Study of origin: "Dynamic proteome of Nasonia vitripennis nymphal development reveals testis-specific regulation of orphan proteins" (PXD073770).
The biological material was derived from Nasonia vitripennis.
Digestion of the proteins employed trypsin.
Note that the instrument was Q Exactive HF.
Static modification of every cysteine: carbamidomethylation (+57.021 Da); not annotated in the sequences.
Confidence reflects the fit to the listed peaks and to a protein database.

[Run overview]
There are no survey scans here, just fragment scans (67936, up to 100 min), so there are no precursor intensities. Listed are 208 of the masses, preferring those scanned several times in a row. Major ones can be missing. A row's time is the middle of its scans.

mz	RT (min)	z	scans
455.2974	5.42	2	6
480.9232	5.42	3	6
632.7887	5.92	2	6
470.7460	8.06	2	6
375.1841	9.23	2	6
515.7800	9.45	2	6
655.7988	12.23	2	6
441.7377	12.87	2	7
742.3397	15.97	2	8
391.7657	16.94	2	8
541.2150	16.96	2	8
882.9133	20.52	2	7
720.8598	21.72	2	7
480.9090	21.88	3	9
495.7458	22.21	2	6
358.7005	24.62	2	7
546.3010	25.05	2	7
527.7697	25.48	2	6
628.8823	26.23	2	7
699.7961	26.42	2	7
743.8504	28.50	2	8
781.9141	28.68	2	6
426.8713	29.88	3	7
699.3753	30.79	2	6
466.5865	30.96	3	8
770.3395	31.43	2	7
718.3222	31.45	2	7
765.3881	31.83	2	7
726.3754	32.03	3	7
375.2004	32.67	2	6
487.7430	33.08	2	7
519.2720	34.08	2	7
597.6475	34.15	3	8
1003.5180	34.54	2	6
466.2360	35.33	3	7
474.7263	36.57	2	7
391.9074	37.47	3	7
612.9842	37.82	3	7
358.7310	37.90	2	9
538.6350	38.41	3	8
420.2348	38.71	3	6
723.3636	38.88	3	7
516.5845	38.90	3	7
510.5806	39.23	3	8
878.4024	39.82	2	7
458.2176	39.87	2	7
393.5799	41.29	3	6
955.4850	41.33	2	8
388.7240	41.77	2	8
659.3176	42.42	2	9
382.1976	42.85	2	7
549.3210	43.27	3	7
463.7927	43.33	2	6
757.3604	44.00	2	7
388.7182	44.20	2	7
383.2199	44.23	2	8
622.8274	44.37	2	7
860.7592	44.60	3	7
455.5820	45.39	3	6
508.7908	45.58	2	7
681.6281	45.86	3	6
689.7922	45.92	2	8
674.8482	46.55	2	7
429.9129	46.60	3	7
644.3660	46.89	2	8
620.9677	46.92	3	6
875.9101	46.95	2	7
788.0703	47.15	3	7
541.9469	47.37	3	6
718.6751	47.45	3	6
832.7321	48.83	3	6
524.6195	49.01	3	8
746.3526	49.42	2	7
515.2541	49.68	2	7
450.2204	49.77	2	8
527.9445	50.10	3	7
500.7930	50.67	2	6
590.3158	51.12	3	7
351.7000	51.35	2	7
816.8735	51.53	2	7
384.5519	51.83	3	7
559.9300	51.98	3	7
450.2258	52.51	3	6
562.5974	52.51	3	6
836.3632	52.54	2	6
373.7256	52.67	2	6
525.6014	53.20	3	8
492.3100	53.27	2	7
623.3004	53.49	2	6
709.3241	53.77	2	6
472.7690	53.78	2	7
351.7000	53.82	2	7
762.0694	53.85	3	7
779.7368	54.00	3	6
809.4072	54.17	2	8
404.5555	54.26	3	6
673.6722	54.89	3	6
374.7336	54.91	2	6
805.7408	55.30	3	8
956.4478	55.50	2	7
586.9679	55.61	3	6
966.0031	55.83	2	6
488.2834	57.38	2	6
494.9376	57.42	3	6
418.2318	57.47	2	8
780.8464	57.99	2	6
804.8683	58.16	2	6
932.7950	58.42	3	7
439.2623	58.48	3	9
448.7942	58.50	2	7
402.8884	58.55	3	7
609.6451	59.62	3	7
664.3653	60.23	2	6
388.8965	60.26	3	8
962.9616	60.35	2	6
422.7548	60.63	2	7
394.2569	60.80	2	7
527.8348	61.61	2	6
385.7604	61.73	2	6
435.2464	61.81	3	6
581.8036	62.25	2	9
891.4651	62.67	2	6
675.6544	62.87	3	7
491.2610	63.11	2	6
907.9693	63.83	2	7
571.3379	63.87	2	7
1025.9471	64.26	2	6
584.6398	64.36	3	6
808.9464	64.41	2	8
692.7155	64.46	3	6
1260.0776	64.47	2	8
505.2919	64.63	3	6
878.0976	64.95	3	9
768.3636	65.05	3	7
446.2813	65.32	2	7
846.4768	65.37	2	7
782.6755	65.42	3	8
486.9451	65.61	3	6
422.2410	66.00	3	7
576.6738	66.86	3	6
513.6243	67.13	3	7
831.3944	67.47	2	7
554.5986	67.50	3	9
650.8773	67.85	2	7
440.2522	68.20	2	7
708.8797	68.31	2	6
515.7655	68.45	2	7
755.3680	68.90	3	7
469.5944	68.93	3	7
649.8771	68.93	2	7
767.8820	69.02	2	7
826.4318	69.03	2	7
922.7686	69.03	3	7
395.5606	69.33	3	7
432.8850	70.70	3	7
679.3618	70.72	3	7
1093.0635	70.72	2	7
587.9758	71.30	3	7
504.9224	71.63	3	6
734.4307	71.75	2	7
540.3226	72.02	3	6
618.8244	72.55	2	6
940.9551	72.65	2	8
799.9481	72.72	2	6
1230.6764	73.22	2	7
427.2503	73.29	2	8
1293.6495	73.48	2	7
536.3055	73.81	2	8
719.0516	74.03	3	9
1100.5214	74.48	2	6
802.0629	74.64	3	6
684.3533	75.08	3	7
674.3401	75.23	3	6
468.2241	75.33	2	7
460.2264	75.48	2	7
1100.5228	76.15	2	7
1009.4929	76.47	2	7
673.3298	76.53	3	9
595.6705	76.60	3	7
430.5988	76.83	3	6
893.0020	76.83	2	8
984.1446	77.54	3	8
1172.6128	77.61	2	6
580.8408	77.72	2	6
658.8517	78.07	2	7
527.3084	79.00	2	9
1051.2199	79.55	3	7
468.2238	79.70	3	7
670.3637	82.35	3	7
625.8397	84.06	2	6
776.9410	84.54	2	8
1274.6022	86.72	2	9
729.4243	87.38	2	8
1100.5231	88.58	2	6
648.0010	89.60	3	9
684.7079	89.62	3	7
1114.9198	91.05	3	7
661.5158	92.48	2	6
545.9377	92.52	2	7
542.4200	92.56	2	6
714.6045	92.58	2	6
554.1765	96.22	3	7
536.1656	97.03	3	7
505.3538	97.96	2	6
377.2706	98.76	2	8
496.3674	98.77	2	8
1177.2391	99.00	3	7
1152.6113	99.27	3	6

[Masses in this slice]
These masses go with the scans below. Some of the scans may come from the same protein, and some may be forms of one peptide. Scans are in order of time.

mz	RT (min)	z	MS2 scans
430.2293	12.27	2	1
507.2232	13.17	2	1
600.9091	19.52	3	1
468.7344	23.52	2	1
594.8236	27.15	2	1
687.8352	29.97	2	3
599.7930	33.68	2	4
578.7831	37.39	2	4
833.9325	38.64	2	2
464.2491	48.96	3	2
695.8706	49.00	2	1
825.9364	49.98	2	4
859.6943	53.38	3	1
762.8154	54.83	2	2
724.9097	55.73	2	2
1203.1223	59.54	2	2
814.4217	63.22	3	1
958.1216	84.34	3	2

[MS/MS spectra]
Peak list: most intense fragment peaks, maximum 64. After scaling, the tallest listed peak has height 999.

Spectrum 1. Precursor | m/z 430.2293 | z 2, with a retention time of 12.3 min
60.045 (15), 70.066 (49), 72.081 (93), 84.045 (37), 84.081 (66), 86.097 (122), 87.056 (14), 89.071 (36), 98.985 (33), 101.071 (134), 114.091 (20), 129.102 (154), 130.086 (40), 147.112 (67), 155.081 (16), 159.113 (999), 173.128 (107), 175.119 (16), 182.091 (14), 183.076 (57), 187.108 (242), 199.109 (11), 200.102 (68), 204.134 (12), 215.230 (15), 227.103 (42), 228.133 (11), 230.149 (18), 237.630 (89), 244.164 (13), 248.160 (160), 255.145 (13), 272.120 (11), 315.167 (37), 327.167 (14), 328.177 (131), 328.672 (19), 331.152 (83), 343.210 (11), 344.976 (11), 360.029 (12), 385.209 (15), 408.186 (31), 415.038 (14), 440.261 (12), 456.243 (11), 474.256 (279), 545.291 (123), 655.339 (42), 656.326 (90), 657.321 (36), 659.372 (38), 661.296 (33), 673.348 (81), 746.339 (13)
Peak annotations: {"y1": 147.112, "y2": 248.160, "y4": 474.256, "y4²⁺": 237.630, "y5": 545.291, "y6": 673.348, "b2": 187.108, "b3": 315.167, "y1-H2O": 129.102, "y1-NH3": 130.086, "y2-H2O": 230.149, "y4-H2O": 456.243, "y6-H2O": 655.339, "y6-NH3": 656.326, "y6-H2O²⁺": 328.177, "a1": 60.045, "a2": 159.113, "int(PE-CO)": 199.109, "int(QA)": 200.102, "int(PE)": 227.103, "int(VQ)": 228.133, "imm. P": 70.066, "imm. V": 72.081, "imm. E-H2O": 84.045, "imm. K-NH3": 84.081, "imm. Q": 101.071}
Putative peptide: SVQAPETK
Certainty: 99%

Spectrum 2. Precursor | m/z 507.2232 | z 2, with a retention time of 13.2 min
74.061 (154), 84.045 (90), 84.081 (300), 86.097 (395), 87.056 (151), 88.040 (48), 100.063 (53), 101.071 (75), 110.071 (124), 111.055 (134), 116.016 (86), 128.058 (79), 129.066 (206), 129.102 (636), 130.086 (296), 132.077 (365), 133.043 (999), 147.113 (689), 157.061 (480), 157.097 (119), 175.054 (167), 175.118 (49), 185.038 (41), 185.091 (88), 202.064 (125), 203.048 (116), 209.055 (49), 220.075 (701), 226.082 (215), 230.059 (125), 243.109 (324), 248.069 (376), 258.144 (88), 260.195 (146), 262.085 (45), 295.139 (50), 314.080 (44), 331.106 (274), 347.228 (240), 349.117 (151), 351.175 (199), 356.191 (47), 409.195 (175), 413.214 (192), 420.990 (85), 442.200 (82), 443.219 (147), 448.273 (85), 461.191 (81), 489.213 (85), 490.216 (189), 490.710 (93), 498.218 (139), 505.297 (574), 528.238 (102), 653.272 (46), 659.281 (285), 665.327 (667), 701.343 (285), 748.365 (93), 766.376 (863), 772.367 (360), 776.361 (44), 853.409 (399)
Peak annotations: {"y1": 147.113, "y2": 260.195, "y3": 347.228, "y4": 448.273, "y5": 505.297, "y6": 665.327, "y7": 766.376, "y8": 853.409, "b2": 248.069, "b3": 349.117, "y1-H2O": 129.102, "y1-NH3": 130.086, "y7-H2O": 748.365, "b2-H2O": 230.059, "b3-H2O": 331.106, "a1": 133.043, "a2": 220.075, "parent-H2O²⁺": 498.218, "int(TC)": 262.085, "imm. T": 74.061, "imm. K-NH3": 84.081, "imm. L/I": 86.097}
Putative peptide: CSTCGTSLK
Certainty: 99%

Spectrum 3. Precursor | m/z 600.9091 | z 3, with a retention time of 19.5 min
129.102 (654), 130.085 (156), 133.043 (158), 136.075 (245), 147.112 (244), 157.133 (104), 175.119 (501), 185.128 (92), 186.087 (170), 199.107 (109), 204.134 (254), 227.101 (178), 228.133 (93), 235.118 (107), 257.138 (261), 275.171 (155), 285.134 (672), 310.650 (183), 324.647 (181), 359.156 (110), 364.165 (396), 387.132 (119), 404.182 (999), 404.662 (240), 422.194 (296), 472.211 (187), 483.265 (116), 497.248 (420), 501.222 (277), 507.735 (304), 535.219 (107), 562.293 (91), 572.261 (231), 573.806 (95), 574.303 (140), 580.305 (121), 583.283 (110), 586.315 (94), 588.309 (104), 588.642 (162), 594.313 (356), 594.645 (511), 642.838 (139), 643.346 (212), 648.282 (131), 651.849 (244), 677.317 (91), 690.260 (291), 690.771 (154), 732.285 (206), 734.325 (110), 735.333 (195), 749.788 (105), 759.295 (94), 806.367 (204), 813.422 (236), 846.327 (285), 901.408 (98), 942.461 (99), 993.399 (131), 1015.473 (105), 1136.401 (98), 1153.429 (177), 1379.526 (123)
Peak annotations: {"y1": 147.112, "y2": 204.134, "y3": 364.165, "y4": 501.222, "y5": 572.261, "y6": 732.285, "y7": 846.327, "y8": 993.399, "y9": 1153.429, "y11": 1379.526, "y11²⁺": 690.260, "b2": 285.134, "b3": 422.194, "b5": 648.282, "b5²⁺": 324.647, "b6²⁺": 404.662, "b8²⁺": 535.219, "y1-H2O": 129.102, "y1-NH3": 130.085, "y9-NH3": 1136.401, "y12-H2O²⁺": 749.788, "b3-H2O": 404.182, "a2": 257.138, "int(PE-CO)": 199.107, "int(PE)": 227.101, "int(HP)": 235.118, "int(PEC)": 387.132, "imm. C(cam)": 133.043}
Putative peptide: HFHPECFNCAHCGK
Certainty: 99%

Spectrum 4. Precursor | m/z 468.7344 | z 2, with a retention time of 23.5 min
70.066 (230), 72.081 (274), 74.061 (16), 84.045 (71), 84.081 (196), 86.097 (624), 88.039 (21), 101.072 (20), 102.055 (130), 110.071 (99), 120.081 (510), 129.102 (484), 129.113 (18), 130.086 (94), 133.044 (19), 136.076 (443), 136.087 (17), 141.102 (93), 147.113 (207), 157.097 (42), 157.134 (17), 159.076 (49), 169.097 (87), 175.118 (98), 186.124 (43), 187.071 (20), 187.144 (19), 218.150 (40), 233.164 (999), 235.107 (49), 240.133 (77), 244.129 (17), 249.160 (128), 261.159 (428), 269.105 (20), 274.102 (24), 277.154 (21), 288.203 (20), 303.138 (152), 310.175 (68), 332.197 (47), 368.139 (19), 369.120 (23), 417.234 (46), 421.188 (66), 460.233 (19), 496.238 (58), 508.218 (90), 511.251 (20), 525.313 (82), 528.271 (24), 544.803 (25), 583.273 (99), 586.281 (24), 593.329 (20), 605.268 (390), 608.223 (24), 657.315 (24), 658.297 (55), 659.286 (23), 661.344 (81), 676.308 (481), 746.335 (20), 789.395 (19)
Peak annotations: {"y1": 147.113, "y3": 421.188, "y4": 508.218, "y5": 605.268, "y5²⁺": 303.138, "y7": 789.395, "b2": 261.159, "b3": 332.197, "b6": 676.308, "y1-H2O": 129.102, "y1-NH3": 130.086, "y2-NH3": 244.129, "y6-NH3": 659.286, "b6-H2O": 658.297, "a2": 233.164, "int(AP-CO)": 141.102, "int(AP)": 169.097, "imm. P": 70.066, "imm. K-NH3": 84.081, "imm. L/I": 86.097, "imm. F": 120.081, "imm. C(cam)": 133.044}
Putative peptide: FIAPSCNK
Certainty: 99%

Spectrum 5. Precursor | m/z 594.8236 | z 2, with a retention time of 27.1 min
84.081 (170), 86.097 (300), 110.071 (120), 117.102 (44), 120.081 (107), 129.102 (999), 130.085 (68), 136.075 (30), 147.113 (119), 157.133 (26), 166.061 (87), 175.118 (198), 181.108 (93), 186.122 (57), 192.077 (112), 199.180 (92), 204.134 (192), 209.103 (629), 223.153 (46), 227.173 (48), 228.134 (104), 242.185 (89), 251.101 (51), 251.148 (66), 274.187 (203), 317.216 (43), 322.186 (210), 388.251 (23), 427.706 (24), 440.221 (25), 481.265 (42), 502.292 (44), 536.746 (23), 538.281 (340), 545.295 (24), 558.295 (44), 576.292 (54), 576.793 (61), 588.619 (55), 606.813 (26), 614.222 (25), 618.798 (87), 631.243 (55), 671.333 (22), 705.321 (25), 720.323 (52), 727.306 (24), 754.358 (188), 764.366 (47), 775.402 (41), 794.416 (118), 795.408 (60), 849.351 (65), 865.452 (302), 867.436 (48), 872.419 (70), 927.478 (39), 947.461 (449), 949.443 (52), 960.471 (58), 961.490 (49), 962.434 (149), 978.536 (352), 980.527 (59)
Peak annotations: {"y1": 147.113, "y2": 204.134, "y3": 317.216, "y4": 388.251, "y5": 502.292, "y7": 775.402, "y9": 947.461, "y10²⁺": 538.281, "b2": 242.185, "b8": 872.419, "y1-H2O": 129.102, "y1-NH3": 130.085, "y2-H2O": 186.122, "b8-H2O²⁺": 427.706, "imm. K-NH3": 84.081, "imm. L/I": 86.097}
Putative peptide: IKGDCLNAIGK
Certainty: 99%

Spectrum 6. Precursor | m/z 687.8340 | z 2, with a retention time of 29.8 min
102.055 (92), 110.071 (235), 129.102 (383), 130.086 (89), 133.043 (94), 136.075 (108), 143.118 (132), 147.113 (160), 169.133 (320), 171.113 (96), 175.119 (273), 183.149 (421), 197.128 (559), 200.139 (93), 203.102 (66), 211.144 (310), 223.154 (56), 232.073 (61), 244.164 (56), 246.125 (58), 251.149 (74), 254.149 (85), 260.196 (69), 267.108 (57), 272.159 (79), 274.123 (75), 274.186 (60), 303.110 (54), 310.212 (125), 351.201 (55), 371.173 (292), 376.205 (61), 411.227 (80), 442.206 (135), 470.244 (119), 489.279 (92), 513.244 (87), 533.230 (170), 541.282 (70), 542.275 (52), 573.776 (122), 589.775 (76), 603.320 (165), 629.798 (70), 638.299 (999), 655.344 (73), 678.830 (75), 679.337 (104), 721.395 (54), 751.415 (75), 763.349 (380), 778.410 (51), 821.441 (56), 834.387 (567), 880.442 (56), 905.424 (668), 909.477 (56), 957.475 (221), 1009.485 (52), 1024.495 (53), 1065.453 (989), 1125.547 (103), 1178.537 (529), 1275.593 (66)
Peak annotations: {"y1": 175.119, "y2": 274.186, "y4": 489.279, "y5": 603.320, "y6": 763.349, "y7": 834.387, "y8": 905.424, "y9": 1065.453, "y9²⁺": 533.230, "y10": 1178.537, "y10²⁺": 589.775, "y11": 1275.593, "y11²⁺": 638.299, "b2": 197.128, "b3": 310.212, "b4": 470.244, "b5": 541.282, "a2": 169.133, "parent-H2O²⁺": 678.830, "int(PL-CO)": 183.149, "int(PL)": 211.144, "int(CA)": 232.073, "int(LC-CO)": 246.125, "int(LC)": 274.123, "int(CAA)": 303.110, "int(PLC)": 371.173, "int(PLCAA)": 513.244, "imm. C(cam)": 133.043, "parent-H2O²⁺ iso1": 679.337}
Putative peptide: VPLCAACNSQVR
Certainty: 99%

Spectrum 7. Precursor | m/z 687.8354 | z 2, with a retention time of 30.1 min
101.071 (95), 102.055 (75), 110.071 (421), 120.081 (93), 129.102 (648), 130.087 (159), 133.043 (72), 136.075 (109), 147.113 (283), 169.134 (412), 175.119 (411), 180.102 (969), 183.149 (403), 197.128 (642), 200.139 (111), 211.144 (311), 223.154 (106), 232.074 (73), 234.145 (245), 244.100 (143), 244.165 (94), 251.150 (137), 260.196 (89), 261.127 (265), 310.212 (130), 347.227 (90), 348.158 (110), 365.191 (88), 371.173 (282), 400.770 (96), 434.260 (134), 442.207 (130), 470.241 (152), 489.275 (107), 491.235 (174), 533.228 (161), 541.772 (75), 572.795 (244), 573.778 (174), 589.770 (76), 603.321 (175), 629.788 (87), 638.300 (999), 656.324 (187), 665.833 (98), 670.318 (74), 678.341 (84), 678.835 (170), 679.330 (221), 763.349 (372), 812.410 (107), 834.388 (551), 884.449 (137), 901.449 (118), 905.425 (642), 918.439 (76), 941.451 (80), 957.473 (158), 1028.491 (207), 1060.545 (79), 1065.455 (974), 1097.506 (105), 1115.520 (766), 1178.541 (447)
Same precursor as scan 6 and at about the same time. Shared peaks include scan 6's y6, y7, y8, y9, y9²⁺, y10, y10²⁺ and y11²⁺.
Peak annotations: {"y1": 175.119, "y4": 489.275, "y5": 603.321, "y6": 763.349, "y7": 834.388, "y8": 905.425, "y9": 1065.455, "y9²⁺": 533.228, "y10": 1178.541, "y10²⁺": 589.770, "y11²⁺": 638.300, "b2": 197.128, "b3": 310.212, "b4": 470.241, "y11-NH3²⁺": 629.788, "a2": 169.134, "parent-H2O²⁺": 678.835, "int(PL-CO)": 183.149, "int(PL)": 211.144, "int(CA)": 232.074, "int(PLC)": 371.173, "imm. Q": 101.071, "imm. C(cam)": 133.043}
Putative peptide: VPLCAACNSQVR
Certainty: 99%

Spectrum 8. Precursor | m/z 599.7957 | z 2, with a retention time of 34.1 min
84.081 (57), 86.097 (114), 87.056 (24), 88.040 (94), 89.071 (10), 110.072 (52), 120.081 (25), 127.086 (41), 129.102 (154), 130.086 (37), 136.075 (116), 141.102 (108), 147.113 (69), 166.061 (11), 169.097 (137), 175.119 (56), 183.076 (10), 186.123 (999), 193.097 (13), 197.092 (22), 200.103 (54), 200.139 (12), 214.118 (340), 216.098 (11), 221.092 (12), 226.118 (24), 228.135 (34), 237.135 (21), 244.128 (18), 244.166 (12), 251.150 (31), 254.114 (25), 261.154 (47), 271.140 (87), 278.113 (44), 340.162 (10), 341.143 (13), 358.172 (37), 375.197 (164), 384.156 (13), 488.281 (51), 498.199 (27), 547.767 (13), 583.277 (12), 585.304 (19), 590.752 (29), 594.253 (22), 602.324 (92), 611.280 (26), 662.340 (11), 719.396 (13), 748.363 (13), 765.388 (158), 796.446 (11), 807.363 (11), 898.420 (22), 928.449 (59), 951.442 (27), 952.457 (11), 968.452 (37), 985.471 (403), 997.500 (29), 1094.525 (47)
Peak annotations: {"y1": 147.113, "y2": 261.154, "y3": 375.197, "y4": 488.281, "y5": 602.324, "y6": 765.388, "y7": 928.449, "y8": 985.471, "b2": 214.118, "b3": 271.140, "y1-H2O": 129.102, "y1-NH3": 130.086, "y2-NH3": 244.128, "y3-NH3": 358.172, "y6-NH3": 748.363, "y8-NH3": 968.452, "b2-NH3": 197.092, "b3-NH3": 254.114, "b7-NH3": 807.363, "a1": 87.056, "a2": 186.123, "int(GY-CO)": 193.097, "int(NI-CO)": 200.139, "int(GY)": 221.092, "int(NI)": 228.135, "int(YN)": 278.113, "int(GYY)": 384.156, "int(GYYN)": 498.199, "imm. K-NH3": 84.081, "imm. L/I": 86.097, "imm. Y": 136.075}
Putative peptide: NVGYYNINNK
Certainty: 99%

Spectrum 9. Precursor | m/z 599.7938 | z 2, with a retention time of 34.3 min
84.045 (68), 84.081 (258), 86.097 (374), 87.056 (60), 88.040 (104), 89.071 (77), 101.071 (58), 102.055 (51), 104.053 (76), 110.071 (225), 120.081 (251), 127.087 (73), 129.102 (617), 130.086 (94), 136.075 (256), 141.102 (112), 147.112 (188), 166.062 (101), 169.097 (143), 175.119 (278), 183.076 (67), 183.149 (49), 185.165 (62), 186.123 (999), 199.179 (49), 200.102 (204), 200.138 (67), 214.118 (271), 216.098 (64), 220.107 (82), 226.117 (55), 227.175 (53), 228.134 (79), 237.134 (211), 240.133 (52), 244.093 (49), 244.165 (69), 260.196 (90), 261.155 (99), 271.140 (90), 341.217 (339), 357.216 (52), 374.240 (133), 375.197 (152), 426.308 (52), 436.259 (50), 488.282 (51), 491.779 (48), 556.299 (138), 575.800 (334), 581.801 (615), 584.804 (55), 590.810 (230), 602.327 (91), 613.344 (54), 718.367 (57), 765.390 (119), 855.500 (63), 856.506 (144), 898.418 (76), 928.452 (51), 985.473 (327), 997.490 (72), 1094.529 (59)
The same precursor as scan 8 and at about the same time. Shared peaks include scan 8's y1, y2, y3, y4, y5, y6, y7 and y8.
Peak annotations: {"y1": 147.112, "y2": 261.155, "y3": 375.197, "y4": 488.282, "y5": 602.327, "y6": 765.390, "y7": 928.452, "y8": 985.473, "b2": 214.118, "b3": 271.140, "y1-H2O": 129.102, "y1-NH3": 130.086, "a1": 87.056, "a2": 186.123, "imm. K-NH3": 84.081, "imm. L/I": 86.097, "imm. Y": 136.075}
Putative peptide: NVGYYNINNK
Certainty: 99%

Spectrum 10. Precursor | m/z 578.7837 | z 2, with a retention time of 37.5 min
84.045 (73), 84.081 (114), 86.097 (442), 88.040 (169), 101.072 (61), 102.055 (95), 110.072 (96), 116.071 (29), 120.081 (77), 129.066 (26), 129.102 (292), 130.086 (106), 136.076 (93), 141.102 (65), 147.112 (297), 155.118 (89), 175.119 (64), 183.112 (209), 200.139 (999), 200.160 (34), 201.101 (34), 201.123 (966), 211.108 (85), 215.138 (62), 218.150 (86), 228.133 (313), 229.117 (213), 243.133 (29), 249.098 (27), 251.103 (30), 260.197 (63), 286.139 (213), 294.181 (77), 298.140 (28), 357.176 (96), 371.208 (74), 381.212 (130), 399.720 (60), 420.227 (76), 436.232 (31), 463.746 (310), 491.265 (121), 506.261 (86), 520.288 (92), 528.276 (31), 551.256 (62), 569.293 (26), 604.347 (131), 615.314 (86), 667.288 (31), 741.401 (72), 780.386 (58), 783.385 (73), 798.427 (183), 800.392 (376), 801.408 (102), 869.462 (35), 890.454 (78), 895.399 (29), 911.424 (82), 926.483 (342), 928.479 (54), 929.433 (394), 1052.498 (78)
Peak annotations: {"y1": 147.112, "y2": 218.150, "y3": 381.212, "y4": 528.276, "y5": 615.314, "y7": 800.392, "y8": 929.433, "b2": 228.133, "b3": 357.176, "y1-H2O": 129.102, "y1-NH3": 130.086, "y2-NH3": 201.123, "y8-H2O": 911.424, "b2-NH3": 211.108, "a2": 200.139, "int(LE-CO)": 215.138, "int(LE)": 243.133, "imm. E-H2O": 84.045, "imm. K-NH3": 84.081, "imm. L/I": 86.097, "imm. Q": 101.072, "imm. E": 102.055, "imm. F": 120.081, "imm. Y": 136.076}
Putative peptide: NLEGQSFYAK
Certainty: 99%
Likely interfering peptide: DIGAGHLACIK, charge 2, m/z 577.80; its peaks: b2 229.117, y2 260.197, b3 286.139, y3 420.227, y4 491.265, b6 551.256, y5 604.347, y6 741.401, y7 798.427, y8 869.462, y9 926.483

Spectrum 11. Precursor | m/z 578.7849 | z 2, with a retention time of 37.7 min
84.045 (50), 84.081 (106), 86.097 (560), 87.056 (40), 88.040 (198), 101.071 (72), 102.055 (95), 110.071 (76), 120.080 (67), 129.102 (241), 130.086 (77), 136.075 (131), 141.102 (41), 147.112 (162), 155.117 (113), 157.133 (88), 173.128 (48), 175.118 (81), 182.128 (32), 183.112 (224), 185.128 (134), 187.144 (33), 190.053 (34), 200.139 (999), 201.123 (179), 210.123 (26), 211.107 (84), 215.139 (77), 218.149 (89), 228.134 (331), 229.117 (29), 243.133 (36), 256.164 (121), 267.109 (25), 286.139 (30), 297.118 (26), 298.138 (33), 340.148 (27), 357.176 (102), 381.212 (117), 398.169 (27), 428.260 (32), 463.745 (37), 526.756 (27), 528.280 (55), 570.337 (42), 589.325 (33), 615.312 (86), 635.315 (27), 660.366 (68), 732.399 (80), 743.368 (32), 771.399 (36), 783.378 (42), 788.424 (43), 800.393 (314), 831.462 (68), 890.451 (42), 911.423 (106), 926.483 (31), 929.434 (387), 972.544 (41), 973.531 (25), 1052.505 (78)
Same precursor as scan 10 and at about the same time. Shared peaks include scan 10's b3, y1, y2, y3, y4, y5, y7 and y8.
Peak annotations: {"y1": 147.112, "y2": 218.149, "y3": 381.212, "y4": 528.280, "y5": 615.312, "y6": 743.368, "y7": 800.393, "y8": 929.434, "b2": 228.134, "b3": 357.176, "y1-H2O": 129.102, "y1-NH3": 130.086, "y2-NH3": 201.123, "y8-H2O": 911.423, "b2-H2O": 210.123, "b2-NH3": 211.107, "b3-NH3": 340.148, "a1": 87.056, "a2": 200.139, "int(LE-CO)": 215.139, "int(LE)": 243.133, "int(SFY)": 398.169, "imm. E-H2O": 84.045, "imm. K-NH3": 84.081, "imm. L/I": 86.097, "imm. Q": 101.071, "imm. E": 102.055, "imm. F": 120.080, "imm. Y": 136.075}
Putative peptide: NLEGQSFYAK
Certainty: 99%

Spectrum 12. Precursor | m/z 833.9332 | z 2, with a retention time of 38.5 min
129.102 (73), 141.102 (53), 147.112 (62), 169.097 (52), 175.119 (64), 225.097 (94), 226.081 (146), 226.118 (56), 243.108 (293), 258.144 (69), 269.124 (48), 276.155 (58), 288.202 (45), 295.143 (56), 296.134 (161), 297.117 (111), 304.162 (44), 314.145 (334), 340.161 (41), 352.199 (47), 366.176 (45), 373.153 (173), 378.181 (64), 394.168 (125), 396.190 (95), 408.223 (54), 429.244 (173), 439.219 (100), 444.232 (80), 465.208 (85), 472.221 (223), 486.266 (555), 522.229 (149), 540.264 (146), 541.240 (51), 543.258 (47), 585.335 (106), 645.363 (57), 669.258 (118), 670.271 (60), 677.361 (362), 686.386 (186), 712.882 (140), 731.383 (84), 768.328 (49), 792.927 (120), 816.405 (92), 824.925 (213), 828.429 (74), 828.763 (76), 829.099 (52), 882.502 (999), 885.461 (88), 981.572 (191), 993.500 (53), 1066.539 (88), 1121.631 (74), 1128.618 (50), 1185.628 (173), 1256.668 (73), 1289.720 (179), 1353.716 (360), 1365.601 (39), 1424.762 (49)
Peak annotations: {"y1": 147.112, "y4": 429.244, "y5": 486.266, "y6": 585.335, "y7": 686.386, "y9": 882.502, "y10": 981.572, "y12": 1185.628, "y13": 1256.668, "y14": 1353.716, "y14²⁺": 677.361, "y15": 1424.762, "y15²⁺": 712.882, "b2": 243.108, "b3": 314.145, "y1-H2O": 129.102, "y2-NH3": 258.144, "y12-CH4SO": 1121.631, "y14-CH4SO": 1289.720, "y14-CH4SO²⁺": 645.363, "b2-H2O": 225.097, "b2-NH3": 226.081, "b3-H2O": 296.134, "b3-NH3": 297.117, "b4-NH3": 394.168, "b5-NH3": 465.208, "b6-NH3": 522.229, "b7-NH3": 669.258, "b8-NH3": 768.328, "parent-H2O²⁺": 824.925, "int(AP-CO)": 141.102, "int(AP)": 169.097, "int(PAG)": 226.118, "int(GPGQ)": 340.161, "int(PAGM(+15.99))": 373.153, "int(PAGM(+15.99)V)": 472.221}
Putative peptide: QNAPAGM(+15.99)VPVTVGPGQK
Certainty: 99%

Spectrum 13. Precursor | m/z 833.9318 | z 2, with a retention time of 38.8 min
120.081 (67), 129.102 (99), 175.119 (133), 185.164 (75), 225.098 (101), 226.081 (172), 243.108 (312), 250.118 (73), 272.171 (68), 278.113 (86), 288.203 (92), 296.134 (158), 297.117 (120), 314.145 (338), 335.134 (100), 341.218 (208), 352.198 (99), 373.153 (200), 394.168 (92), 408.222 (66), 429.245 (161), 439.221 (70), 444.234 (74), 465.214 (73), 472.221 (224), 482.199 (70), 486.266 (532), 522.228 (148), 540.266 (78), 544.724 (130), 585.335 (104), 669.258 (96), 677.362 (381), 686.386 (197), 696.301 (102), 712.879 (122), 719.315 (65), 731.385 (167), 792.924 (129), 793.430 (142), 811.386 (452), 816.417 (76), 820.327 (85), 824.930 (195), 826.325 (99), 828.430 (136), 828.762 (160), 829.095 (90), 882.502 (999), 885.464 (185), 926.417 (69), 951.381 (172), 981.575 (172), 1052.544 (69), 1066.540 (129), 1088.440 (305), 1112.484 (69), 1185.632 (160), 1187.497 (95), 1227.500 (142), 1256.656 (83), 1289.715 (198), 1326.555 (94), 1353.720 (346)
Same precursor as scan 12 and at about the same time. Shared peaks include scan 12's y7, y9, y10, y12, y13, y14, y14²⁺ and y15²⁺.
Peak annotations: {"y4": 429.245, "y5": 486.266, "y6": 585.335, "y7": 686.386, "y9": 882.502, "y10": 981.575, "y12": 1185.632, "y13": 1256.656, "y14": 1353.720, "y14²⁺": 677.362, "y15²⁺": 712.879, "b2": 243.108, "b3": 314.145, "y1-H2O": 129.102, "y14-CH4SO": 1289.715, "b2-H2O": 225.098, "b2-NH3": 226.081, "b3-H2O": 296.134, "b3-NH3": 297.117, "b4-NH3": 394.168, "b6-NH3": 522.228, "b7-NH3": 669.258, "parent-H2O²⁺": 824.930, "int(PAGM(+15.99))": 373.153, "int(PAGM(+15.99)V)": 472.221}
Putative peptide: QNAPAGM(+15.99)VPVTVGPGQK
Certainty: 99%

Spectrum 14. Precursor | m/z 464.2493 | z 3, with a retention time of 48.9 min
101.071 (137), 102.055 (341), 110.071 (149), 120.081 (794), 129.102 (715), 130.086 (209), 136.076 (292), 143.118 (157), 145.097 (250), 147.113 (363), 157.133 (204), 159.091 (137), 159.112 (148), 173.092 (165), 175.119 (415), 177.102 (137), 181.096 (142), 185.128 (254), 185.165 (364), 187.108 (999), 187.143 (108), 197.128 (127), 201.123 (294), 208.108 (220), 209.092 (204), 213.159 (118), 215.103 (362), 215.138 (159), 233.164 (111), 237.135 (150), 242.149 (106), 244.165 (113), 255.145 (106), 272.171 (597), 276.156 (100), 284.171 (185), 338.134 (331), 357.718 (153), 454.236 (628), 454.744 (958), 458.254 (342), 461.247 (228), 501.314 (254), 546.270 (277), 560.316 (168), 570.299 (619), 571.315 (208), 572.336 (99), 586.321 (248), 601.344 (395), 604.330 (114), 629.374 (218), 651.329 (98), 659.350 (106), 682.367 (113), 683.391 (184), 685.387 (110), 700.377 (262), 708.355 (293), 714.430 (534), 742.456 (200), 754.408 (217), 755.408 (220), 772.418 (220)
Peak annotations: {"y1": 147.113, "y2": 276.156, "y5": 651.329, "y6": 708.355, "b5": 570.299, "y1-H2O": 129.102, "y1-NH3": 130.086, "imm. Q": 101.071, "imm. E": 102.055, "imm. F": 120.081}
Putative peptide: RGLQDIGFVEEK
Certainty: 90%

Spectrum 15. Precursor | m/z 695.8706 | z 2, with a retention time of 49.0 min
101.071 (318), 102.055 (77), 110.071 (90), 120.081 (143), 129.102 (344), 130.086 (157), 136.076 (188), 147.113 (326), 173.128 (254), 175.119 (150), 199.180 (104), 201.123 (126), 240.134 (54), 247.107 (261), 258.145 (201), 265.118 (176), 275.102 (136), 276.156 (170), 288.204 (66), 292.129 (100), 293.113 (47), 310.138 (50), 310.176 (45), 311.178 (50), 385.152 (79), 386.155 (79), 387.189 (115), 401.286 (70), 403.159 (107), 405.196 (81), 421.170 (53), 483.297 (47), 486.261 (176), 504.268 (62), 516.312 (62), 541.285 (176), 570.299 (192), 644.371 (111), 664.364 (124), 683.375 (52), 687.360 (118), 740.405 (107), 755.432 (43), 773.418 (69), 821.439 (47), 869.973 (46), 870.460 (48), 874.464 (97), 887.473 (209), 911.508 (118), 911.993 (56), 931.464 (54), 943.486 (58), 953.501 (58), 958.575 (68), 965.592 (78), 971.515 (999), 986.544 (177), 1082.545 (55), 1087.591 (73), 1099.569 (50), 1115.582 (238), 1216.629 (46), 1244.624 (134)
The same neutral mass as scan 14, in a different charge state and at about the same time. The peaks in common include scan 14's b5, y1 and y2.
Peak annotations: {"y1": 147.113, "y2": 276.156, "y3": 405.196, "y4": 504.268, "y7": 821.439, "b5": 570.299, "b6": 683.375, "b7": 740.405, "b8": 887.473, "b9": 986.544, "b10": 1115.582, "b11": 1244.624, "y1-H2O": 129.102, "y1-NH3": 130.086, "y2-H2O": 258.145, "y3-H2O": 387.189, "y4-H2O": 486.261, "y11-H2O": 1216.629, "a10": 1087.591, "parent-NH3²⁺": 687.360, "imm. Q": 101.071, "imm. E": 102.055, "imm. F": 120.081}
Putative peptide: RGLQDIGFVEEK
Certainty: 99%
Likely interfering peptide: EYQPTEQDILR, charge 2, m/z 696.34; its peaks: y1 175.119, y2 288.204, b2 293.113, y3 401.286, b3 421.170, y4 516.312, y5 644.371, y6 773.418, y7 874.464, y8 971.515, y9 1099.569

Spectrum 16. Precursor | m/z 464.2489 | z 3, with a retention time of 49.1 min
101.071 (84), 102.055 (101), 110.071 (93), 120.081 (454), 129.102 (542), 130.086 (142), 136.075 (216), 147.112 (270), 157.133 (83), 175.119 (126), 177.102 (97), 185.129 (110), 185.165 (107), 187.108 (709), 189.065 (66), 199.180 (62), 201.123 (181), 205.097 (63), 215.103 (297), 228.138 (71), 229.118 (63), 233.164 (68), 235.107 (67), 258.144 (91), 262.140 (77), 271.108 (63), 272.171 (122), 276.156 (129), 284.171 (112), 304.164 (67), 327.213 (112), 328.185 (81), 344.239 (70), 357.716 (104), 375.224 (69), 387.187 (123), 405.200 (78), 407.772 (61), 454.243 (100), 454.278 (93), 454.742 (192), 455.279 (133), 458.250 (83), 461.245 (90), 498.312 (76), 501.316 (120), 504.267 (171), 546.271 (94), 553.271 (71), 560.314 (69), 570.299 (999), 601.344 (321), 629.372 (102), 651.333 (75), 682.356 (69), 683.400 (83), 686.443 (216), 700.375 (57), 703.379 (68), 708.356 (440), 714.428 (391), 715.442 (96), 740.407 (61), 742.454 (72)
Same precursor as scan 14 and at about the same time. The peaks in common include scan 14's b5, y1, y2, y5 and y6.
Peak annotations: {"y1": 147.112, "y2": 276.156, "y3": 405.200, "y4": 504.267, "y5": 651.333, "y6": 708.356, "b3": 327.213, "b4": 455.279, "b4²⁺": 228.138, "b5": 570.299, "b7": 740.407, "y1-H2O": 129.102, "y1-NH3": 130.086, "y2-H2O": 258.144, "y3-H2O": 387.187, "b5-NH3": 553.271, "parent-H2O³⁺": 458.250, "int(GFV)": 304.164, "imm. Q": 101.071, "imm. E": 102.055, "imm. F": 120.081}
Putative peptide: RGLQDIGFVEEK
Certainty: 99%
Likely interfering peptide: DVLFGIHK, charge 2, m/z 464.77; its peaks: b2 215.103, y2 284.171, b3 328.185, y4 454.278, y5 601.344, y6 714.428

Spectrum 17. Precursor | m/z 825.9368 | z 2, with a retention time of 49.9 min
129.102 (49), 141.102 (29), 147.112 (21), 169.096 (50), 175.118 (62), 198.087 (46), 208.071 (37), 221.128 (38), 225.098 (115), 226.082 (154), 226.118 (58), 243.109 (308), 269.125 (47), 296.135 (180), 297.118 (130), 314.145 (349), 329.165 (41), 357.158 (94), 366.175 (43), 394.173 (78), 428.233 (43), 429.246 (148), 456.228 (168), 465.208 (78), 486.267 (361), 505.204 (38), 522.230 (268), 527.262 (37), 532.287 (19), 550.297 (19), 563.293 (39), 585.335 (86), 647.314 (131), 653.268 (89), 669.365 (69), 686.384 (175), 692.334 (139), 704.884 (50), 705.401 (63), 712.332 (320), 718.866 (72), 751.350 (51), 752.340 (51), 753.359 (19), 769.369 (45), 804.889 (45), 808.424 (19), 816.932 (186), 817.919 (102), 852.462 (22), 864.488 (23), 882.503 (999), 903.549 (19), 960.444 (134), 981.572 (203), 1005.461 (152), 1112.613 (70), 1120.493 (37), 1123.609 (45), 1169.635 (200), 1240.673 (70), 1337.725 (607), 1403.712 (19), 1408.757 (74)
Compared with scan 13, this peptide measures about 15.99 Da lighter. Shared peaks include that scan's b2, b3, y4, y5, y6, y7, y9 and y10. Moved by the same mass, divided by the ion's charge: scan 13's y12 to 1169.635, y13 to 1240.673, y14 to 1337.725, y14²⁺ to 669.365, y15²⁺ to 704.884.
Peak annotations: {"y1": 147.112, "y4": 429.246, "y5": 486.267, "y6": 585.335, "y7": 686.384, "y9": 882.503, "y10": 981.572, "y11": 1112.613, "y12": 1169.635, "y13": 1240.673, "y14": 1337.725, "y14²⁺": 669.365, "y15": 1408.757, "y15²⁺": 704.884, "b2": 243.109, "b3": 314.145, "b8": 769.369, "y1-H2O": 129.102, "y9-H2O": 864.488, "b2-H2O": 225.098, "b2-NH3": 226.082, "b3-H2O": 296.135, "b3-NH3": 297.118, "b4-NH3": 394.173, "b5-NH3": 465.208, "b6-NH3": 522.230, "b7-NH3": 653.268, "b8-H2O": 751.350, "b8-NH3": 752.340, "parent-H2O²⁺": 816.932, "int(AP-CO)": 141.102, "int(AP)": 169.096, "int(PAG)": 226.118, "int(PAGM)": 357.158, "int(PAGMV)": 456.228}
Putative peptide: QNAPAGMVPVTVGPGQK
Certainty: 99%

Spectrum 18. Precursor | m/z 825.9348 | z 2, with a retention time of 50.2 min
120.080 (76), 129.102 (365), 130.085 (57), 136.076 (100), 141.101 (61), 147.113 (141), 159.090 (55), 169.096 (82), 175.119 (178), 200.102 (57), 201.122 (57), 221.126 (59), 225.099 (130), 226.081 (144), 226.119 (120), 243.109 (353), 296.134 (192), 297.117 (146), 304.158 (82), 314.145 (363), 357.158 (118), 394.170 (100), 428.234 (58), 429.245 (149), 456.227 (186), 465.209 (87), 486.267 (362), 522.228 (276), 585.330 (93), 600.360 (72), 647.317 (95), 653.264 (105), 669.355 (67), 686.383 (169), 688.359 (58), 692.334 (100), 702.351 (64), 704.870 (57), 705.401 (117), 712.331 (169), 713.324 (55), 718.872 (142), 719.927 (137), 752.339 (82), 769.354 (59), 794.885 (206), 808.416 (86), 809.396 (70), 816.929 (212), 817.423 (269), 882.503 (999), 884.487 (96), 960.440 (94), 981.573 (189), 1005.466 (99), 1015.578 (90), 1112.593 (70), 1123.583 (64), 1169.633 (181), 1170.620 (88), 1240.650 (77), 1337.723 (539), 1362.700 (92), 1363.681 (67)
Same precursor as scan 17 and at about the same time. Recurring here: that scan's y4, y5, y6, y7, y9, y10, y12 and y14.
Peak annotations: {"y1": 147.113, "y4": 429.245, "y5": 486.267, "y6": 585.330, "y7": 686.383, "y9": 882.503, "y10": 981.573, "y12": 1169.633, "y14": 1337.723, "b2": 243.109, "b3": 314.145, "y1-H2O": 129.102, "y1-NH3": 130.085, "b2-H2O": 225.099, "b2-NH3": 226.081, "b3-H2O": 296.134, "b3-NH3": 297.117, "b4-NH3": 394.170, "b5-NH3": 465.209, "b6-NH3": 522.228, "b7-NH3": 653.264, "b8-NH3": 752.339, "parent-H2O²⁺": 816.929, "parent-NH3²⁺": 817.423, "int(AP-CO)": 141.101, "int(AP)": 169.096, "int(VT)": 201.122, "int(PAG)": 226.119, "int(PAGM)": 357.158, "int(PAGMV)": 456.227}
Putative peptide: QNAPAGMVPVTVGPGQK
Certainty: 99%

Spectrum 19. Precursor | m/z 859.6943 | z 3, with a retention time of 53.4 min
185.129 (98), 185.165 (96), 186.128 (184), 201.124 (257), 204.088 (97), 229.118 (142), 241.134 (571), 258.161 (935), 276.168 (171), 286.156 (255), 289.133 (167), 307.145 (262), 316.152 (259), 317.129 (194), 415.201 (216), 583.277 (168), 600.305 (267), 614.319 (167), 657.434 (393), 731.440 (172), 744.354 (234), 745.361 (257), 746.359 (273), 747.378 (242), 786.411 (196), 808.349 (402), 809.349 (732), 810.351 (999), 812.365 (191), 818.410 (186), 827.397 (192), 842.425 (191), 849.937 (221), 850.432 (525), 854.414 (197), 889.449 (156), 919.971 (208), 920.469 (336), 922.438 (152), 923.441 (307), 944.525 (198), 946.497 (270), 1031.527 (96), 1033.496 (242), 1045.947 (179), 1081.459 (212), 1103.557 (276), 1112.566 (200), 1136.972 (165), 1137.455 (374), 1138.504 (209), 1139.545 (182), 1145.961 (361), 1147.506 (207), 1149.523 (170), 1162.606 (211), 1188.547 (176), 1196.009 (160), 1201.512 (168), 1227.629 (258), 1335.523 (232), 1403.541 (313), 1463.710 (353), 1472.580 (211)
Peak annotations: {"y2": 307.145, "y11": 1472.580, "y18²⁺": 1145.961, "b2": 286.156, "b3": 415.201, "b7": 827.397, "y2-H2O": 289.133, "y18-H2O²⁺": 1136.972, "y18-NH3²⁺": 1137.455, "b8-H2O": 923.441, "a2": 258.161}
Putative peptide: WVEALNNNYHSQCFNCTMCK with an M+1 precursor
Certainty: 30%
Alternatives: none of these - 70%

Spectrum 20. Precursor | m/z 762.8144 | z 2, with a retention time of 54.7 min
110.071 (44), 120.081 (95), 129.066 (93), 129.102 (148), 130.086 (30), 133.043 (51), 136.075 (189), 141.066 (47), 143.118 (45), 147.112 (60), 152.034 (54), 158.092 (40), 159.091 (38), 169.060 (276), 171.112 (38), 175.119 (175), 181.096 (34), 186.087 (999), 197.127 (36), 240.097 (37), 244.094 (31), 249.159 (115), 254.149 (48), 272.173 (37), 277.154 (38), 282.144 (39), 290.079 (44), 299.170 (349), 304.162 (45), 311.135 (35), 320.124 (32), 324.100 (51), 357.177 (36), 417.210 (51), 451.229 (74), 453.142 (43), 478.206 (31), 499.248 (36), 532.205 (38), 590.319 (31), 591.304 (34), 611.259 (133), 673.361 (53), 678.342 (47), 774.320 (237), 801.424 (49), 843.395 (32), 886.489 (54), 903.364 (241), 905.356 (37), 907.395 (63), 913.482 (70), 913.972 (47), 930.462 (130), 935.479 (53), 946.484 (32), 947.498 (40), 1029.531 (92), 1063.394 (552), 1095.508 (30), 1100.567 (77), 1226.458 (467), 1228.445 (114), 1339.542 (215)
Peak annotations: {"y1": 175.119, "y2": 304.162, "y3": 451.229, "y4": 611.259, "y5": 774.320, "y6": 903.364, "y7": 1063.394, "y7²⁺": 532.205, "y8": 1226.458, "y9": 1339.542, "b2": 186.087, "b3": 299.170, "b2-NH3": 169.060, "b3-NH3": 282.144, "a2": 158.092, "int(LY-CO)": 249.159, "int(LY)": 277.154, "int(CE)": 290.079, "int(YC)": 324.100, "int(YCE)": 453.142, "imm. F": 120.081, "imm. C(cam)": 133.043, "imm. Y": 136.075}
Putative peptide: GQLYCEYCFER
Certainty: 99%

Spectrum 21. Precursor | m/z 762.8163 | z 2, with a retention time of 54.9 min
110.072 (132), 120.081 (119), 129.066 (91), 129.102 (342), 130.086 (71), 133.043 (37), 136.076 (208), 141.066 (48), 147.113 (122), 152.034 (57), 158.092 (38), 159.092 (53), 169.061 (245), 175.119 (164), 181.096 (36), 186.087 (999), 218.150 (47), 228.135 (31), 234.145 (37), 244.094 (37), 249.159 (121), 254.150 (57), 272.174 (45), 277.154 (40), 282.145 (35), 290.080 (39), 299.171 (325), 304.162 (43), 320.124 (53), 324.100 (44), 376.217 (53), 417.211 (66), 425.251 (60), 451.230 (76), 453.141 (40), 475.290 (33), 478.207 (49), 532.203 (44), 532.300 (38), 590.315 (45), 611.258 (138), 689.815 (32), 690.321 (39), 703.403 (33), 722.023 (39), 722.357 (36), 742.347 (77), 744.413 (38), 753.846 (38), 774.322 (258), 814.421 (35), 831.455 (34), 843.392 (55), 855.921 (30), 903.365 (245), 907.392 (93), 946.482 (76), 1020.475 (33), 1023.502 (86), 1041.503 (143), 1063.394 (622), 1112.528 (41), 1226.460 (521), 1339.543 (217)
Same precursor as scan 20 and at about the same time. Recurring here: that scan's y3, y4, y5, y6, y7, y7²⁺, y8 and y9.
Peak annotations: {"y1": 175.119, "y2": 304.162, "y3": 451.230, "y4": 611.258, "y5": 774.322, "y6": 903.365, "y7": 1063.394, "y7²⁺": 532.203, "y8": 1226.460, "y9": 1339.543, "b2": 186.087, "b3": 299.171, "b2-NH3": 169.061, "b3-NH3": 282.145, "a2": 158.092, "int(LY-CO)": 249.159, "int(LY)": 277.154, "int(CE)": 290.080, "int(YC)": 324.100, "int(YCE)": 453.141, "imm. F": 120.081, "imm. C(cam)": 133.043, "imm. Y": 136.076}
Putative peptide: GQLYCEYCFER
Certainty: 99%
Likely interfering peptide: KKHQEVVVDFQDQIDQLSK, charge 3, m/z 762.07; its peaks: y1 147.113, y2 234.145, y4 475.290, y5 590.315, y6 703.403, y7 831.455, y8 946.482

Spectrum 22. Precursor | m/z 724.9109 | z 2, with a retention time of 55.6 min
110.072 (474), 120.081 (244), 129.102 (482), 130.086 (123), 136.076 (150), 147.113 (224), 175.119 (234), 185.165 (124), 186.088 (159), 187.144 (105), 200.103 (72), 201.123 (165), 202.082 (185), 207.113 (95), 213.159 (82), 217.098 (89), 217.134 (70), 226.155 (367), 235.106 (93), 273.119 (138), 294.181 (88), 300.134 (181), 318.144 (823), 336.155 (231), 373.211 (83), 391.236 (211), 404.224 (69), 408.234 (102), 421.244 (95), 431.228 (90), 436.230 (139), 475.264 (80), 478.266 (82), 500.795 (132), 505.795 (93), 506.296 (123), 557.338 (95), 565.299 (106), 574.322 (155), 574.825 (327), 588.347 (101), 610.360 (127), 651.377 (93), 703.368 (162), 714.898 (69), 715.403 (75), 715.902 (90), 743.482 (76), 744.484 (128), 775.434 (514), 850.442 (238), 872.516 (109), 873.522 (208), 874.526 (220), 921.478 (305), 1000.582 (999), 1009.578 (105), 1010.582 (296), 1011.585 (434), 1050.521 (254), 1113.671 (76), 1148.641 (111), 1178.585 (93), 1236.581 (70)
Peak annotations: {"y1": 147.113, "y2": 294.181, "y3": 391.236, "y4": 478.266, "y5": 565.299, "y7": 775.434, "y9": 1000.582, "y9²⁺": 500.795, "y10": 1113.671, "y10²⁺": 557.338, "y12²⁺": 651.377, "b2": 235.106, "b3": 336.155, "y1-H2O": 129.102, "y1-NH3": 130.086, "b2-H2O": 217.098, "b3-H2O": 318.144, "b4-H2O": 431.228, "a2": 207.113, "parent-H2O²⁺": 715.902, "int(PKPISS)": 610.360, "imm. F": 120.081}
Putative peptide: FSTLPKPISSPFK
Certainty: 99%
Likely interfering peptide: SNAQEAFDLASAAR, charge 2, m/z 725.85; its peaks: y1 175.119, b2 202.082, b3 273.119, y4 404.224, y5 475.264, y6 588.347, y7 703.368, y8 850.442, y9 921.478, y10 1050.521, y11 1178.585

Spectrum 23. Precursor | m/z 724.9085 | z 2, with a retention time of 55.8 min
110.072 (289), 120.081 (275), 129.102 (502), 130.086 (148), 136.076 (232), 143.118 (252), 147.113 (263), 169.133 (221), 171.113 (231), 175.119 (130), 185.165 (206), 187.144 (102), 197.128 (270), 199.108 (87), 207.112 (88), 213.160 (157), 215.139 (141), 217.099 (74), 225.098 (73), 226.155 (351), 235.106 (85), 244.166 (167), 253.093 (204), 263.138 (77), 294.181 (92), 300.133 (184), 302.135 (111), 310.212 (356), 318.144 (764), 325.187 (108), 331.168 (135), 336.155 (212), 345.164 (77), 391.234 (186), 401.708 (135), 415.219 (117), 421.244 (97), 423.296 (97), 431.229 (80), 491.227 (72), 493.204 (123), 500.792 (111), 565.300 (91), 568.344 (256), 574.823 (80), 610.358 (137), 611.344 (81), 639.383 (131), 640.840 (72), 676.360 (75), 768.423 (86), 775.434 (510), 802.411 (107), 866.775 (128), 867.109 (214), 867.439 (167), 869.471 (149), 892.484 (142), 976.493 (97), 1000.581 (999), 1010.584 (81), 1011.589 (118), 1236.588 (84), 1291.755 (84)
The same precursor as scan 22 and at about the same time. The peaks in common include that scan's b3, y1, y2, y3, y5, y7, y9 and y9²⁺.
Peak annotations: {"y1": 147.113, "y2": 294.181, "y3": 391.234, "y5": 565.300, "y7": 775.434, "y9": 1000.581, "y9²⁺": 500.792, "b2": 235.106, "b3": 336.155, "y1-H2O": 129.102, "y1-NH3": 130.086, "b2-H2O": 217.099, "b3-H2O": 318.144, "b4-H2O": 431.229, "a2": 207.112, "int(PKPISS)": 610.358, "imm. F": 120.081}
Putative peptide: FSTLPKPISSPFK
Certainty: 99%

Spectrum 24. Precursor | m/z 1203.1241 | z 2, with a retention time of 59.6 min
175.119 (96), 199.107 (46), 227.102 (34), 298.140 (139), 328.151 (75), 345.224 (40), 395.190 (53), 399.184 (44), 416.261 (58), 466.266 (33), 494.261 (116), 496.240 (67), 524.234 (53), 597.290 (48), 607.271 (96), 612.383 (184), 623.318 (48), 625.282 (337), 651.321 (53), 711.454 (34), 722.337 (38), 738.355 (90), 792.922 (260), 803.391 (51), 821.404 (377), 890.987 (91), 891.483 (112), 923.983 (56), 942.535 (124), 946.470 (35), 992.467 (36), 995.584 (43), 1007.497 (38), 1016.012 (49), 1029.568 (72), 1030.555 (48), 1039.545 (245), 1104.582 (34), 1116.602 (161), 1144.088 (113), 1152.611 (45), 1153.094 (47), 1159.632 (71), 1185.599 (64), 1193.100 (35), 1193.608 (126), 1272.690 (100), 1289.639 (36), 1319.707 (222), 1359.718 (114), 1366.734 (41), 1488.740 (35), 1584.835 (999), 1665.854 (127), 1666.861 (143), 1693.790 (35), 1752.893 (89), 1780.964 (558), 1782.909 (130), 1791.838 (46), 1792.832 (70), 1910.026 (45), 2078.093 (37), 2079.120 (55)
Peak annotations: {"y1": 175.119, "y3": 345.224, "y4": 416.261, "y10": 942.535, "y11": 1029.568, "y12": 1116.602, "y14": 1272.690, "y15": 1359.718, "y17": 1584.835, "y17²⁺": 792.922, "y19": 1780.964, "y19²⁺": 890.987, "y22": 2078.093, "y22²⁺": 1039.545, "b2": 199.107, "b3": 328.151, "b5": 496.240, "b6": 625.282, "b7": 722.337, "b8": 821.404, "b13": 1289.639, "y18-NH3": 1666.861, "y24-NH3²⁺": 1144.088, "b6-H2O": 607.271, "b8-H2O": 803.391, "a6": 597.290, "int(PE)": 227.102, "int(EPA)": 298.140, "int(PEPA)": 395.190, "int(PAEPV)": 494.261, "int(PEPAE)": 524.234, "y19²⁺ iso1": 891.483}
Putative peptide: TPEPAEPVPQSGVSSPTSAAVAGLR
Certainty: 99%

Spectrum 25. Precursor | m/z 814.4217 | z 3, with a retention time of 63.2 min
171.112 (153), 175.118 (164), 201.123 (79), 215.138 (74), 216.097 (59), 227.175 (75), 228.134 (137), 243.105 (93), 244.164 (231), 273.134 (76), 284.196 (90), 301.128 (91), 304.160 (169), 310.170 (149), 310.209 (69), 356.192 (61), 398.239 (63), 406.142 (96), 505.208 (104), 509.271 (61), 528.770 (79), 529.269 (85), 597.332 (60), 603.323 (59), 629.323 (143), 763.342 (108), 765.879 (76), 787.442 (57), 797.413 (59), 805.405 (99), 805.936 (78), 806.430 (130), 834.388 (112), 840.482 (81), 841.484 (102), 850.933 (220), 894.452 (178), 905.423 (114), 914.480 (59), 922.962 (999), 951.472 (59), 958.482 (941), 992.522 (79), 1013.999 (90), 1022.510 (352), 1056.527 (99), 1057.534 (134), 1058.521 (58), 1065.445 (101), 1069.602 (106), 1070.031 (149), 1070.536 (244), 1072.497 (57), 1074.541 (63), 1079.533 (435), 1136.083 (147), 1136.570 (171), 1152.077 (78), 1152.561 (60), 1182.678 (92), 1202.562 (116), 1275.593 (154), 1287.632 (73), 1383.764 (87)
Against scan 7, the neutral mass is about 1066.59 Da heavier. The peaks in common include scan 7's y1, y5, y6, y7, y8 and y9.
Peak annotations: {"y1": 175.118, "y5": 603.323, "y6": 763.342, "y7": 834.388, "y8": 905.423, "y9": 1065.445, "y11": 1275.593, "y13²⁺": 765.879, "y15²⁺": 850.933, "y16²⁺": 894.452, "y17²⁺": 922.962, "y18²⁺": 958.482, "y19²⁺": 1022.510, "y20²⁺": 1079.533, "y21²⁺": 1136.083, "b2": 171.112, "b3": 284.196, "b4": 398.239, "b6": 597.332, "y19-NH3²⁺": 1013.999, "y20-H2O²⁺": 1070.536, "b5-NH3": 509.271, "int(SQ)": 216.097, "int(IL)": 227.175, "int(LN)": 228.134, "int(VPL)": 310.209, "int(LNQ)": 356.192}
Putative peptide: GILNQAGSGLRVPLCAACNSQVR
Certainty: 99%

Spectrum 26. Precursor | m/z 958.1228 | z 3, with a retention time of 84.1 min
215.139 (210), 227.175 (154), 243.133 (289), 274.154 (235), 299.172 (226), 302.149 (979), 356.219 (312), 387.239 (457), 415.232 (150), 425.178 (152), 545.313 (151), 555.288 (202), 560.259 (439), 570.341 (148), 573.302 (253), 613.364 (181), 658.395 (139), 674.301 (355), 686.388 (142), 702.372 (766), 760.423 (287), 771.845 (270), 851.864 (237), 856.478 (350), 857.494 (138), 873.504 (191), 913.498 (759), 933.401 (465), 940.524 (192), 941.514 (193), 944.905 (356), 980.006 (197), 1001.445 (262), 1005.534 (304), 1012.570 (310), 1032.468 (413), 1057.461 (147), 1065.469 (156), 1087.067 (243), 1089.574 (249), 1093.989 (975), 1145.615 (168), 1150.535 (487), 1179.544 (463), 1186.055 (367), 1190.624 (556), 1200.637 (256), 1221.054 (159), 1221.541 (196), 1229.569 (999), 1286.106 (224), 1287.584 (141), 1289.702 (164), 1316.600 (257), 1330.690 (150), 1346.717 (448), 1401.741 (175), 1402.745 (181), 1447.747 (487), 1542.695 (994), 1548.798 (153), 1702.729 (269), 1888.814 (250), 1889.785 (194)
Peak annotations: {"y4": 560.259, "y5": 674.301, "y7": 933.401, "y8": 1032.468, "y9": 1179.544, "y10": 1316.600, "y12": 1542.695, "y12²⁺": 771.845, "y13": 1702.729, "y13²⁺": 851.864, "y14": 1888.814, "y14²⁺": 944.905, "y15²⁺": 1001.445, "y16²⁺": 1065.469, "y17²⁺": 1093.989, "y18²⁺": 1150.535, "y19²⁺": 1186.055, "y20²⁺": 1229.569, "y21²⁺": 1286.106, "b3": 302.149, "b4": 415.232, "b6": 573.302, "b7": 686.388, "y20-NH3²⁺": 1221.054, "b6-H2O": 555.288, "a3": 274.154, "a4": 387.239, "a7": 658.395, "int(LGQ)": 299.172}
Putative peptide: GPFISALGQIWCPEHFVCVNPQCR
Certainty: 99%
Likely interfering peptide: ILNGELDHLPEVAFYM(+15.99)VGPIEEVAAK, charge 3, m/z 957.49; its peaks: b2 227.175, y8 856.478, y9 913.498, b9 1005.534, y10 1012.570, b13 1401.741, b14 1548.798

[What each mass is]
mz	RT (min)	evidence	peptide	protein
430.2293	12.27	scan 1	SVQAPETK	PDZ and LIM domain protein Zasp (A0A7M7QQL7)
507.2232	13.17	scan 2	CSTCGTSLK	PDZ and LIM domain protein Zasp (A0A7M7QQL7)
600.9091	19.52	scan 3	HFHPECFNCAHCGK	PDZ and LIM domain protein Zasp (A0A7M7QQL7)
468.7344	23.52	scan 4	FIAPSCNK	PDZ and LIM domain protein Zasp (A0A7M7QQL7)
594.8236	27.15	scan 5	IKGDCLNAIGK	PDZ and LIM domain protein Zasp (A0A7M7QQL7)
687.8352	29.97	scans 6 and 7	VPLCAACNSQVR	PDZ and LIM domain protein Zasp (A0A7M7QQL7)
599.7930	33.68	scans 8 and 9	NVGYYNINNK	PDZ and LIM domain protein Zasp (A0A7M7QQL7)
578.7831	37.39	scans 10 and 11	NLEGQSFYAK	PDZ and LIM domain protein Zasp (A0A7M7QQL7)
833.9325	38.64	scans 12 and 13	QNAPAGM(+15.99)VPVTVGPGQK	PDZ and LIM domain protein Zasp (A0A7M7QQL7)
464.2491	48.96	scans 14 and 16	RGLQDIGFVEEK	PDZ and LIM domain protein Zasp (A0A7M7QQL7)
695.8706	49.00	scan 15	RGLQDIGFVEEK	PDZ and LIM domain protein Zasp (A0A7M7QQL7)
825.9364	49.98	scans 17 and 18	QNAPAGMVPVTVGPGQK	PDZ and LIM domain protein Zasp (A0A7M7QQL7)
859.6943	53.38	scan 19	WVEALNNNYHSQCFNCTMCK with an M+1 precursor (only a guess)	PDZ and LIM domain protein Zasp (A0A7M7QQL7), if the peptide is right
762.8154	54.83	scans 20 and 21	GQLYCEYCFER	PDZ and LIM domain protein Zasp (A0A7M7QQL7)
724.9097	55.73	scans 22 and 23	FSTLPKPISSPFK	PDZ and LIM domain protein Zasp (A0A7M7QQL7)
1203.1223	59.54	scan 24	TPEPAEPVPQSGVSSPTSAAVAGLR	PDZ and LIM domain protein Zasp (A0A7M7QQL7)
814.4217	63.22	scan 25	GILNQAGSGLRVPLCAACNSQVR	PDZ and LIM domain protein Zasp (A0A7M7QQL7)
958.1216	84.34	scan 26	GPFISALGQIWCPEHFVCVNPQCR	PDZ and LIM domain protein Zasp (A0A7M7QQL7)

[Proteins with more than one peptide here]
- Scans 1, 2, 3, 4, 5, 6, 7, 8, 9, 10, 11, 12, 13, 14, 15, 16, 17, 18, 20, 21, 22, 23, 24, 25 and 26: 15 peptides of PDZ and LIM domain protein Zasp (A0A7M7QQL7). These scans cover residues 219-251, 294-312, 325-341, 438-450, 477-554, 559-583 and 645-654 of its 665 residues. Scan 19 may belong here too.